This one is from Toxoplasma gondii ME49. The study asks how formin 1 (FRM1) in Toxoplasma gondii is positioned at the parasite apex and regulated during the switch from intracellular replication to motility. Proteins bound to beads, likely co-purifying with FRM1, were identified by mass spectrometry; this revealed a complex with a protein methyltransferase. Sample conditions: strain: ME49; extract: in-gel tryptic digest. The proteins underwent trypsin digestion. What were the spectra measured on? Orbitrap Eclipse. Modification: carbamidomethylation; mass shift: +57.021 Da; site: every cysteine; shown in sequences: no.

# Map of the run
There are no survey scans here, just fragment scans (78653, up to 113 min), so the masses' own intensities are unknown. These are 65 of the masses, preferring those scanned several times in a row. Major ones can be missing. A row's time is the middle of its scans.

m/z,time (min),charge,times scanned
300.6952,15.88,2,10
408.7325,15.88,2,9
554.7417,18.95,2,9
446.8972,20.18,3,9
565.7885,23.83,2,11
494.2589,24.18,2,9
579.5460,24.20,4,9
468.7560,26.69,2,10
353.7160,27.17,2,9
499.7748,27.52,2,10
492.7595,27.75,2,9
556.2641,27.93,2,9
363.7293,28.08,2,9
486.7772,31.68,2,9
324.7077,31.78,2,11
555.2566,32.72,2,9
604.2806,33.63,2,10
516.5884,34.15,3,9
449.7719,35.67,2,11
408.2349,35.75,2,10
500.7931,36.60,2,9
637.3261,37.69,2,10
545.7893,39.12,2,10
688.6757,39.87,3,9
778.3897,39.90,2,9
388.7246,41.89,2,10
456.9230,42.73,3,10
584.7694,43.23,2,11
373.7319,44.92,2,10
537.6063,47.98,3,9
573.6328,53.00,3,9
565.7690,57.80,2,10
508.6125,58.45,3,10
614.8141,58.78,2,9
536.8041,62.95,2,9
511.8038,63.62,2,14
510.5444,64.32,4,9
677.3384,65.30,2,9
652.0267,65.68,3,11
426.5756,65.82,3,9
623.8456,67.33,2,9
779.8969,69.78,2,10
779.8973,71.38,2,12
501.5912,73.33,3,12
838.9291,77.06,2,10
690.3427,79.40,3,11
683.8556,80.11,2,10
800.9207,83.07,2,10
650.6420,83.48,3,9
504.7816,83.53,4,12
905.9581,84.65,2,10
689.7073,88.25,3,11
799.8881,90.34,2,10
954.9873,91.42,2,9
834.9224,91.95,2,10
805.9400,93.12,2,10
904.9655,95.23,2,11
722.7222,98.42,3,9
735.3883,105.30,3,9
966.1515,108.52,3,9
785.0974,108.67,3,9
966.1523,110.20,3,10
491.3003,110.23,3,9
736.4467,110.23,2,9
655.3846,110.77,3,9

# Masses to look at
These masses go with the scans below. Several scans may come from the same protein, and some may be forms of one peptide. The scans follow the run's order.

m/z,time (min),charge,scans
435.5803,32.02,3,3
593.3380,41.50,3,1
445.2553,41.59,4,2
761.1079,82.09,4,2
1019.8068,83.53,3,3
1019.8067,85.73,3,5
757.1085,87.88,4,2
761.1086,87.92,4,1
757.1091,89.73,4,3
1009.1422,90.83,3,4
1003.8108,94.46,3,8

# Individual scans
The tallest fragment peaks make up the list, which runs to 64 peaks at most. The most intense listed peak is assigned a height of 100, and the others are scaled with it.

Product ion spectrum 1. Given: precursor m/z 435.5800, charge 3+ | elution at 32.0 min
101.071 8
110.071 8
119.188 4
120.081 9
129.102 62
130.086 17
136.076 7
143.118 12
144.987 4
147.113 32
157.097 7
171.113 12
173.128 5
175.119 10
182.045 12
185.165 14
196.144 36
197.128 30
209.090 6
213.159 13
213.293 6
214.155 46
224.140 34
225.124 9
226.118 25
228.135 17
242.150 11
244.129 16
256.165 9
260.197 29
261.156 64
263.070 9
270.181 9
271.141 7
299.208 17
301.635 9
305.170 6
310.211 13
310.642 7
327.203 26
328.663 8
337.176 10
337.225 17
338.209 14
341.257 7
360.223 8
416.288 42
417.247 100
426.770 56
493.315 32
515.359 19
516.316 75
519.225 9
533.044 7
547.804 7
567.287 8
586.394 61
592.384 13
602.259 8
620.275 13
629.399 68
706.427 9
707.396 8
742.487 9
Explained peaks: y1-18 = 129.10; y6 = 586.39; y4 = 416.29; y1 = 147.11; y2 = 260.20; y5 = 515.36; y1-17 = 130.09; b5 = 620.28; b4 = 519.23; b2 = 263.07; b5-18^2+ = 301.64; b5-18 = 602.26; imm(Q) = 101.07; y3-18 = 341.26; b5^2+ = 310.64
Putative peptide: DM(ox)KQTVAVGVIK
Posterior probability: 99%
Lower-ranked matches: none

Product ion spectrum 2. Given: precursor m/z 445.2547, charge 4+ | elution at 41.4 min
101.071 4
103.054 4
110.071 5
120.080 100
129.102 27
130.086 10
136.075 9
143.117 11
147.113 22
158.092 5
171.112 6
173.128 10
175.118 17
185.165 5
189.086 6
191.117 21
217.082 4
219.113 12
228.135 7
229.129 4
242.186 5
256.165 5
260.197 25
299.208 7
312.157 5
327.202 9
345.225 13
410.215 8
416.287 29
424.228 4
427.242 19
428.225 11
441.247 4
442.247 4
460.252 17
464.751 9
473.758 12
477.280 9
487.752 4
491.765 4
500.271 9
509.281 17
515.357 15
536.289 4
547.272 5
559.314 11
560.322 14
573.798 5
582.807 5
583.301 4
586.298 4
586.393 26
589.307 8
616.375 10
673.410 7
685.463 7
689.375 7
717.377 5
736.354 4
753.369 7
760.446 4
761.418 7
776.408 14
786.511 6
Relative to scan 1, this peptide measures about 473.27 Da heavier. The peaks in common include scan 1's y1, y2, y4, y5 and y6. Shifted by that mass, divided by the ion's charge: scan 1's b2 to 736.35 (b6 here), b5^2+ to 547.27 (b9^2+ here).
Explained peaks: imm(F) = 120.08; y4 = 416.29; y1-18 = 129.10; y6 = 586.39; y2 = 260.20; y1 = 147.11; a2 = 191.12; y5 = 515.36; b2 = 219.11; internal-AV-28 = 143.12; y1-17 = 130.09; internal-VAVG = 327.20; b5 = 589.31; y7 = 685.46; internal-AVG = 228.14; y8 = 786.51; internal-AV = 171.11; internal-VGV = 256.17; b9^2+ = 547.27; y2-18 = 242.19; b4-17^2+ = 229.13; imm(Q) = 101.07; b6 = 736.35; b8-18^2+ = 487.75
Putative peptide: FAVRDM(ox)KQTVAVGVIK
Posterior probability: 99%
Lower-ranked matches: none

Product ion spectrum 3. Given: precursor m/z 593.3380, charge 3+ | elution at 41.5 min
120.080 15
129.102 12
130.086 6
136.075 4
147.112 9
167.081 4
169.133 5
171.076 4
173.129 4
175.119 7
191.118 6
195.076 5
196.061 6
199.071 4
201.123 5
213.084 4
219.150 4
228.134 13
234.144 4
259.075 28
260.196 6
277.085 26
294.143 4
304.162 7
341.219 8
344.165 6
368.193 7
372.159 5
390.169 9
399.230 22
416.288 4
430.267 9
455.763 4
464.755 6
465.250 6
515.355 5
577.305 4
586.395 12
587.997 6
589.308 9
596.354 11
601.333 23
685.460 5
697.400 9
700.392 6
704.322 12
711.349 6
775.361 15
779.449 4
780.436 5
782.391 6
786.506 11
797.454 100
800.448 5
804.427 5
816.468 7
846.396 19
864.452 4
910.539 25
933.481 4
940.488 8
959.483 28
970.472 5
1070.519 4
The same neutral mass as scan 2, in a different charge state and at about the same time. The peaks in common include scan 2's b5, y1, y2, y4, y5, y6, y7 and y8.
Explained peaks: imm(F) = 120.08; y1-18 = 129.10; y6 = 586.40; y8 = 786.51; y1 = 147.11; b5 = 589.31; y2 = 260.20; y1-17 = 130.09; a2 = 191.12; y5 = 515.36; y7 = 685.46; y4 = 416.29
Putative peptide: FAVRDM(ox)KQTVAVGVIK
Posterior probability: 99%
Lower-ranked matches: none

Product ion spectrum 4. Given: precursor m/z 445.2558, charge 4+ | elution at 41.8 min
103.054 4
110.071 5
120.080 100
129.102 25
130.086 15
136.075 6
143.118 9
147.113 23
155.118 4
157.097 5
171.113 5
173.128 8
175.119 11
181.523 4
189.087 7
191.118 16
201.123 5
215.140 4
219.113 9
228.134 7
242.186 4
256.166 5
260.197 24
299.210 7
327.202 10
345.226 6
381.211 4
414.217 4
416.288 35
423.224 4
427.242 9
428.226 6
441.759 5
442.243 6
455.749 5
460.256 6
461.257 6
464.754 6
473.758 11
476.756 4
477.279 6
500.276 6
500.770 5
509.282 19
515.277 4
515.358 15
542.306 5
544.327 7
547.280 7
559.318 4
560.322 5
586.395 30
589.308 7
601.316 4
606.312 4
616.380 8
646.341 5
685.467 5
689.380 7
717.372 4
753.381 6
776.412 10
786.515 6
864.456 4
Same neutral mass as scan 3, in a different charge state and at about the same time. The peaks in common include scan 3's b5, y1, y2, y4, y5, y6, y7 and y8.
Explained peaks: imm(F) = 120.08; y4 = 416.29; y6 = 586.40; y1-18 = 129.10; y2 = 260.20; y1 = 147.11; a2 = 191.12; y5 = 515.36; y1-17 = 130.09; internal-VAVG = 327.20; internal-AV-28 = 143.12; b2 = 219.11; internal-TV-28 = 173.13; b5 = 589.31; b9^2+ = 547.28; internal-AVG = 228.13; y8 = 786.52; internal-AVRD = 442.24; internal-AV = 171.11; y7 = 685.47; internal-TV = 201.12; internal-VGV = 256.17; internal-VG = 157.10; y2-18 = 242.19; b7 = 864.46
Putative peptide: FAVRDM(ox)KQTVAVGVIK
Posterior probability: 99%
Lower-ranked matches: none

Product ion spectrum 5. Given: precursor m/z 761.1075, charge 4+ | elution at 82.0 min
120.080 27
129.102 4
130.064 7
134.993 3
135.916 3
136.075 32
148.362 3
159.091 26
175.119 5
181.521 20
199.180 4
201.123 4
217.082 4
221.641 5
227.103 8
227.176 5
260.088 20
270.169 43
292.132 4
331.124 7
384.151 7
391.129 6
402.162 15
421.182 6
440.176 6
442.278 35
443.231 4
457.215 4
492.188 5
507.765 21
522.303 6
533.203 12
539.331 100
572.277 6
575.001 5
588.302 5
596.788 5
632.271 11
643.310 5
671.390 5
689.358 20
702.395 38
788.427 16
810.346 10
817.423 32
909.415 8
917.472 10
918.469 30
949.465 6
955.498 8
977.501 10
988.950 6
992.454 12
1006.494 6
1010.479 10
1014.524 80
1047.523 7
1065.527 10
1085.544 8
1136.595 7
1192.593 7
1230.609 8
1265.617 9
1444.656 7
Explained peaks: y5 = 539.33; y5^2+ = 270.17; y6 = 702.40; y4 = 442.28; imm(Y) = 136.08; y7 = 817.42; y8 = 918.47; imm(F) = 120.08; b3 = 260.09; b5 = 402.16; b6 = 533.20; b7 = 632.27; y11 = 1265.62; internal-EP = 227.10; y9-18 = 1047.52; b4 = 331.12; b5-18 = 384.15; internal-PM(ox)VVE = 572.28; b19^2+ = 988.95; internal-NM(ox)E = 391.13; y5-17 = 522.30; y1 = 175.12; y4^2+ = 221.64; internal-PM(ox)VVEA = 643.31; internal-PM(ox)VV = 443.23; internal-TD = 217.08
Putative peptide: SGDAAMVNM(ox)EPSKPM(ox)VVEAFTDYPPLGR
Posterior probability: 98%
Lower-ranked matches: none
Probably mixed in: TGTCQYVVTWAPEVTAENVR [z=3] - y6 = 689.36; y7 = 788.43; b7 = 810.35; b8 = 909.42; y8 = 917.47; y9 = 1014.52

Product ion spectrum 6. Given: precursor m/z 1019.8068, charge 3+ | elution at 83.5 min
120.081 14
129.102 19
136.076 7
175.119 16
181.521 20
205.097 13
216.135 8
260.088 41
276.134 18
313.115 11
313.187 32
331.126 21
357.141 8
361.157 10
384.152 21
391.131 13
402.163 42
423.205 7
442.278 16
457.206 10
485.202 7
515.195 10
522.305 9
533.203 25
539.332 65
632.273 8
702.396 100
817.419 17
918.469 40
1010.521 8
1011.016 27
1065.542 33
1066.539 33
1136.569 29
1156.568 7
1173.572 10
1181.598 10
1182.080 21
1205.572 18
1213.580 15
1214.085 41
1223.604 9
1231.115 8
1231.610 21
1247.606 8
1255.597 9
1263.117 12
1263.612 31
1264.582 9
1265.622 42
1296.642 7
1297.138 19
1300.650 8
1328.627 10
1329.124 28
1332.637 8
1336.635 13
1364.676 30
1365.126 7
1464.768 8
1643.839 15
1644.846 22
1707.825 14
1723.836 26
Relative to scan 5, this peptide measures about 16.00 Da heavier. The peaks in common include scan 5's b7, y1, y4, y5, y6, y7, y8 and y11.
Explained peaks: y6 = 702.40; y5 = 539.33; b5 = 402.16; y11 = 1265.62; b3 = 260.09; y21^2+ isotope = 1214.09; y8 = 918.47; y9 = 1065.54; y19-17^2+ = 1066.54; internal-PSK = 313.19; y22^2+ isotope = 1263.61; y12 = 1364.68; y10 = 1136.57; y23^2+ isotope = 1329.12; b6 = 533.20; y15-64 isotope = 1644.85; b4 = 331.13; b5-18 = 384.15; y22-64^2+ isotope = 1231.61; y7 = 817.42; y4 = 442.28; y1 = 175.12; y21^2+ = 1213.58; y15-64 = 1643.84; imm(F) = 120.08; y15 = 1707.83; y22^2+ = 1263.12; b4-18 = 313.12; b6-18 = 515.20; y23^2+ = 1328.63; y5-17 = 522.31; y22-64^2+ = 1231.12; internal-SK = 216.14; b7 = 632.27; y11-18 = 1247.61; y18^2+ = 1010.52; y20^2+ = 1156.57; imm(Y) = 136.08
Putative peptide: SGDAAMVNM(diox)EPSKPM(ox)VVEAFTDYPPLGR
Posterior probability: 85%
Lower-ranked matches: another sequence or form (15%)

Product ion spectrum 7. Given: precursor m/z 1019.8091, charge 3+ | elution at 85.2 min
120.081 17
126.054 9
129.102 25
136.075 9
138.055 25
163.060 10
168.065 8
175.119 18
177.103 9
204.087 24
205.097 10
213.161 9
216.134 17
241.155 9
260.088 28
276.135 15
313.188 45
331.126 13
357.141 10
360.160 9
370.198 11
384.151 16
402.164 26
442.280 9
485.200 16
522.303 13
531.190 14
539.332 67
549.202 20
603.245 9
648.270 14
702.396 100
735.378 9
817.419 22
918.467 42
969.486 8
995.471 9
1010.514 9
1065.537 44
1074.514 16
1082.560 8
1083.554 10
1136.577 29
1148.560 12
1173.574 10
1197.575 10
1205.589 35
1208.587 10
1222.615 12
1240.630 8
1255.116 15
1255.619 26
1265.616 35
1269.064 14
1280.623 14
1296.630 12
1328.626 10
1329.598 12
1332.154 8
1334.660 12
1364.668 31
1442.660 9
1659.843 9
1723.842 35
The same precursor as scan 6, but 2 min later. A modification may sit on another residue here, which would move the fragments between the two sites. The peaks in common include scan 6's y6, y7, y8, y9, y10, y11, y12 and y23^2+.
Explained peaks: y6 = 702.40; y5 = 539.33; internal-PSK = 313.19; y9 = 1065.54; y8 = 918.47; y11 = 1265.62; y15 = 1723.84; y21^2+ = 1205.59; y12 = 1364.67; y10 = 1136.58; b3 = 260.09; b5 = 402.16; y22^2+ isotope = 1255.62; y7 = 817.42; b6 = 549.20; y1 = 175.12; imm(F) = 120.08; internal-SK = 216.13; b5-18 = 384.15; y19-17^2+ = 1074.51; b6-64 = 485.20; y22^2+ = 1255.12; b6-18 = 531.19; b7 = 648.27; b4 = 331.13; y5-17 = 522.30; y20^2+ = 1148.56; y23-64^2+ = 1296.63; y23^2+ = 1328.63; y4 = 442.28; imm(Y) = 136.08; internal-PM(diox)V = 360.16
Putative peptide: SGDAAM(ox)VNMEPSKPM(diox)VVEAFTDYPPLGR
Posterior probability: 75%
Lower-ranked matches: SGDAAM(ox)VNM(diox)EPSKPMVVEAFTDYPPLGR (5%); another sequence or form (20%)

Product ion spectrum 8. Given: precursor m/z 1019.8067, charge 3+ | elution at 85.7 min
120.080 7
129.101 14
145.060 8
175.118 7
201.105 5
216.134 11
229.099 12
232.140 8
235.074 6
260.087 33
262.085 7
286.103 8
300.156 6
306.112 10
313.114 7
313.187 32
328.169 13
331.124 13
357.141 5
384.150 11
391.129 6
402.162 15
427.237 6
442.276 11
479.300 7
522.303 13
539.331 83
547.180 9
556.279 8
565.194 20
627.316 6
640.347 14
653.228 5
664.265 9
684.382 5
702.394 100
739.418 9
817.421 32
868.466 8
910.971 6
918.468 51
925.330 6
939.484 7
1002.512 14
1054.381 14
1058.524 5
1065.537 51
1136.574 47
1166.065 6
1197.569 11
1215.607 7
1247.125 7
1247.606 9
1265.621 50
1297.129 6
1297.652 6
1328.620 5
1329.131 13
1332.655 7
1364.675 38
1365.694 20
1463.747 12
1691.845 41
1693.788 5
Same precursor as scan 6, but 2 min later. A modification may sit on another residue here, which would move the fragments between the two sites. Recurring here: scan 6's y6, y7, y8, y9, y10, y11, y12 and y23^2+.
Explained peaks: y6 = 702.39; y5 = 539.33; y8 = 918.47; y9 = 1065.54; y11 = 1265.62; y10 = 1136.57; y15 = 1691.85; y12 = 1364.68; b3 = 260.09; y7 = 817.42; internal-PSK = 313.19; b6 = 565.19; b5 = 402.16; b10 = 1054.38; internal-PSKPMV = 640.35; y18^2+ = 1002.51; y5-17 = 522.30; b4 = 331.12; internal-PMV = 328.17; y23^2+ isotope = 1329.13; y13 = 1463.75; internal-PM = 229.10; y4 = 442.28; internal-SK = 216.13; b5-18 = 384.15; y21^2+ = 1197.57; internal-AAM(diox) = 306.11; b6-18 = 547.18; b7 = 664.27; y11-18 = 1247.61; b2 = 145.06; internal-PMVVE = 556.28; y2 = 232.14; internal-NM(ox) = 262.09; imm(F) = 120.08; y1 = 175.12; b4-18 = 313.11; y22^2+ = 1247.13; internal-PMVV = 427.24; internal-VEA = 300.16; b9 = 925.33; internal-PMVVEA = 627.32; internal-NM(ox)E = 391.13; internal-AM(diox) = 235.07; internal-PM-28 = 201.11; y19-17^2+ = 1058.52; y23^2+ = 1328.62
Putative peptide: SGDAAM(diox)VNM(ox)EPSKPMVVEAFTDYPPLGR
Posterior probability: 90%
Lower-ranked matches: none

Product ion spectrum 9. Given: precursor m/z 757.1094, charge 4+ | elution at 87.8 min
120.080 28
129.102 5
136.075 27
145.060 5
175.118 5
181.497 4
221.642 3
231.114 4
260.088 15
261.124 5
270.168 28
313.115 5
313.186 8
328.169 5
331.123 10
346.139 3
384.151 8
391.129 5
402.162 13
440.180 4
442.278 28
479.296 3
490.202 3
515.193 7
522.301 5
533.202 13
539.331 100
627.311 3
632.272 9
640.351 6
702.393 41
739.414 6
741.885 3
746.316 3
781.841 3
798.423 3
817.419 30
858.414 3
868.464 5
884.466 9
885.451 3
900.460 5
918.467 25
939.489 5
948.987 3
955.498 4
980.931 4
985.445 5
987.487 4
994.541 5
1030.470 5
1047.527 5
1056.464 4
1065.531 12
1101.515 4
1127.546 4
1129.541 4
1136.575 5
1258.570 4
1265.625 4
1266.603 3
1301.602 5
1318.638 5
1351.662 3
Relative to scan 5, the neutral mass is about 15.99 Da lighter. Shared peaks include scan 5's y4, y4^2+, y5, y5^2+, y6, y7, y8 and y11.
Explained peaks: y5 = 539.33; y6 = 702.39; y7 = 817.42; y4 = 442.28; imm(F) = 120.08; y5^2+ = 270.17; imm(Y) = 136.08; y8 = 918.47; b3 = 260.09; b5 = 402.16; b6 = 533.20; y9 = 1065.53; b4 = 331.12; b7 = 632.27; b5-18 = 384.15; internal-PSK = 313.19; b6-18 = 515.19; y1 = 175.12; y9-18 = 1047.53; internal-YP = 261.12; y10 = 1136.58; b4-18 = 313.12; b2 = 145.06; y5-17 = 522.30; y8-18 = 900.46; y11 = 1265.63; internal-MV = 231.11; b8 = 746.32; y4^2+ = 221.64; b15^2+ = 781.84
Putative peptide: SGDAAMVNMEPSKPM(ox)VVEAFTDYPPLGR
Posterior probability: 55%
Lower-ranked matches: SGDAAMVNM(ox)EPSKPMVVEAFTDYPPLGR (40%)

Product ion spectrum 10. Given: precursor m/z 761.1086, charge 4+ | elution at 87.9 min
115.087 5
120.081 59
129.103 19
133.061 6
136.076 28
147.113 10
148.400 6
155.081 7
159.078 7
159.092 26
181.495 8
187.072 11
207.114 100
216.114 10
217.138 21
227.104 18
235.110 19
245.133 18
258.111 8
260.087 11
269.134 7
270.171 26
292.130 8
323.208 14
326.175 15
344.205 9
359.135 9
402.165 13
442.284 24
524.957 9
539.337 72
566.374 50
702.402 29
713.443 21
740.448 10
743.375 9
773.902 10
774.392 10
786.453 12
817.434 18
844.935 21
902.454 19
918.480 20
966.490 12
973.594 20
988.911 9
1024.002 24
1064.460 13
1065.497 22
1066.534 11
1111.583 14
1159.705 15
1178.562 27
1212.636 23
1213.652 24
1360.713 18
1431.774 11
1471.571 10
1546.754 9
Explained peaks: y5 = 539.34; imm(F) = 120.08; y6 = 702.40; imm(Y) = 136.08; y5^2+ = 270.17; y4 = 442.28; y8 = 918.48; y7 = 817.43; b5 = 402.17; y19-17^2+ = 1066.53; b3 = 260.09; internal-DAA = 258.11
Putative peptide: SGDAAMVNM(ox)EPSKPM(ox)VVEAFTDYPPLGR
Posterior probability: 40%
Lower-ranked matches: SGDAAM(ox)VNMEPSKPM(ox)VVEAFTDYPPLGR (25%); SGDAAM(ox)VNM(ox)EPSKPMVVEAFTDYPPLGR (25%)

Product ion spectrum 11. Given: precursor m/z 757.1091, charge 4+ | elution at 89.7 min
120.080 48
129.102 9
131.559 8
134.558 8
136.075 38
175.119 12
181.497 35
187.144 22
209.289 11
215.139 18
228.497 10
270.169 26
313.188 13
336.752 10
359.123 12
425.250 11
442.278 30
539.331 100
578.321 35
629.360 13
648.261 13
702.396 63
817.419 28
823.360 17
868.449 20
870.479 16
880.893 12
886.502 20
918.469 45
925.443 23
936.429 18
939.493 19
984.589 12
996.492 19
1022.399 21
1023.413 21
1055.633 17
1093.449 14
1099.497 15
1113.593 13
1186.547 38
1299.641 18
Compared with scan 5, this peptide measures about 15.99 Da lighter. Recurring here: scan 5's y1, y4, y5, y5^2+, y6, y7 and y8.
Explained peaks: y5 = 539.33; y6 = 702.40; imm(F) = 120.08; y8 = 918.47; imm(Y) = 136.08; y4 = 442.28; y7 = 817.42; y5^2+ = 270.17; b10 = 1022.40; b18-18^2+ = 936.43; b7 = 648.26; internal-PSK = 313.19; y1 = 175.12; y4-17 = 425.25
Putative peptide: SGDAAM(ox)VNMEPSKPMVVEAFTDYPPLGR
Posterior probability: 65%
Lower-ranked matches: SGDAAMVNM(ox)EPSKPMVVEAFTDYPPLGR (20%); SGDAAMVNMEPSKPM(ox)VVEAFTDYPPLGR (5%)

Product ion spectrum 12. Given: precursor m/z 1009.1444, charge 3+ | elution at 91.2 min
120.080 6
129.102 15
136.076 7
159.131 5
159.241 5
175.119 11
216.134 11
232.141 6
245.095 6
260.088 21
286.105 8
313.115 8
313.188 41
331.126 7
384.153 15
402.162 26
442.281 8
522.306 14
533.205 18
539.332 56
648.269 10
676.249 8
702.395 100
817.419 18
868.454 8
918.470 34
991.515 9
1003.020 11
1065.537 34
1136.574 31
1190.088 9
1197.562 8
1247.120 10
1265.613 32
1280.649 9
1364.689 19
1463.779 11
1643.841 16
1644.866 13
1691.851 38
Relative to scan 5, this peptide measures about 15.99 Da lighter. Shared peaks include that scan's b6, y1, y4, y5, y6, y7, y8 and y11.
Explained peaks: y6 = 702.40; y5 = 539.33; internal-PSK = 313.19; y15 = 1691.85; y8 = 918.47; y9 = 1065.54; y11 = 1265.61; y10 = 1136.57; b5 = 402.16; b3 = 260.09; y12 = 1364.69; b6 = 533.21; y7 = 817.42; b5-18 = 384.15; y5-17 = 522.31; internal-SK = 216.13; y1 = 175.12; y22^2+ = 1247.12; y4 = 442.28; b4-18 = 313.12; b4 = 331.13; imm(Y) = 136.08; y2 = 232.14; imm(F) = 120.08
Putative peptide: SGDAAMVNM(ox)EPSKPMVVEAFTDYPPLGR
Posterior probability: 95%
Lower-ranked matches: none

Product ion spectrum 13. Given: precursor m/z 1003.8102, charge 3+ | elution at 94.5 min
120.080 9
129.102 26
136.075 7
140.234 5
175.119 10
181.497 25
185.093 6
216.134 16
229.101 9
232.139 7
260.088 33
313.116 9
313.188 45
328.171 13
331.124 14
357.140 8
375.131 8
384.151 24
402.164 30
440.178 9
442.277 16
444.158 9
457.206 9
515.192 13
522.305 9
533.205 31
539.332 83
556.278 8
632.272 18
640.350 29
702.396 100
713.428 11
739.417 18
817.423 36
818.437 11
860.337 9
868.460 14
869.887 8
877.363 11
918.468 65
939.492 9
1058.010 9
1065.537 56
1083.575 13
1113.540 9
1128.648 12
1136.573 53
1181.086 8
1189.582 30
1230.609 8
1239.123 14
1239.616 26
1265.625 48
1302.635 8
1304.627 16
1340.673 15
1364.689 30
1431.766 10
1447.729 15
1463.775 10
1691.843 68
Compared with scan 12, this peptide measures about 16.00 Da lighter. Recurring here: that scan's y6, y7, y8, y9, y10, y11, y12 and y15. Moved by the same mass, divided by the ion's charge: that scan's y22^2+ to 1239.12.
Explained peaks: y6 = 702.40; y5 = 539.33; y15 = 1691.84; y8 = 918.47; y9 = 1065.54; y10 = 1136.57; y11 = 1265.63; internal-PSK = 313.19; y7 = 817.42; b3 = 260.09; b6 = 533.21; b5 = 402.16; y21^2+ = 1189.58; y12 = 1364.69; internal-PSKPMV = 640.35; y22^2+ isotope = 1239.62; b5-18 = 384.15; b7 = 632.27; y4 = 442.28; internal-SK = 216.13; y23^2+ = 1304.63; b4 = 331.12; y22^2+ = 1239.12; b6-18 = 515.19; internal-PMV = 328.17; b9 = 877.36; y1 = 175.12; y13 = 1463.78; b9-17 = 860.34; internal-PM = 229.10; b4-18 = 313.12; y5-17 = 522.31; imm(F) = 120.08; y22-17^2+ = 1230.61; y21-17^2+ = 1181.09; internal-PMVVE = 556.28; internal-NME = 375.13; y2 = 232.14; imm(Y) = 136.08; internal-PS = 185.09
Putative peptide: SGDAAMVNMEPSKPMVVEAFTDYPPLGR
Posterior probability: 99%
Lower-ranked matches: none

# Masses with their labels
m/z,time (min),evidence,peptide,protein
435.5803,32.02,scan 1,DM(ox)KQTVAVGVIK,Elongation factor 1-alpha (A0A125YKL3)
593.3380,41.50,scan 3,FAVRDM(ox)KQTVAVGVIK,Elongation factor 1-alpha (A0A125YKL3)
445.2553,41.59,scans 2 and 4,FAVRDM(ox)KQTVAVGVIK,Elongation factor 1-alpha (A0A125YKL3)
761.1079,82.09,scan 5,SGDAAMVNM(ox)EPSKPM(ox)VVEAFTDYPPLGR,Elongation factor 1-alpha (A0A125YKL3)
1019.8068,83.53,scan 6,SGDAAMVNM(diox)EPSKPM(ox)VVEAFTDYPPLGR,Elongation factor 1-alpha (A0A125YKL3)
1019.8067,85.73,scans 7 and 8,SGDAAM(diox)VNM(ox)EPSKPMVVEAFTDYPPLGR,Elongation factor 1-alpha (A0A125YKL3)
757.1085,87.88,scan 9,SGDAAMVNMEPSKPM(ox)VVEAFTDYPPLGR (site uncertain),Elongation factor 1-alpha (A0A125YKL3)
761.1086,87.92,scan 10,SGDAAMVNM(ox)EPSKPM(ox)VVEAFTDYPPLGR (site uncertain),Elongation factor 1-alpha (A0A125YKL3)
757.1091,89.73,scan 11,SGDAAM(ox)VNMEPSKPMVVEAFTDYPPLGR (site uncertain),Elongation factor 1-alpha (A0A125YKL3)
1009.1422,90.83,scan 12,SGDAAMVNM(ox)EPSKPMVVEAFTDYPPLGR,Elongation factor 1-alpha (A0A125YKL3)
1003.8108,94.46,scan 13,SGDAAMVNMEPSKPMVVEAFTDYPPLGR,Elongation factor 1-alpha (A0A125YKL3)

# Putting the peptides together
- Scans 1, 2, 3, 4, 5, 6, 7, 8, 9, 10, 11, 12 and 13: 3 peptides of Elongation factor 1-alpha (TGME49_286420, A0A125YKL3). These scans cover residues 382-425 of its 448 residues.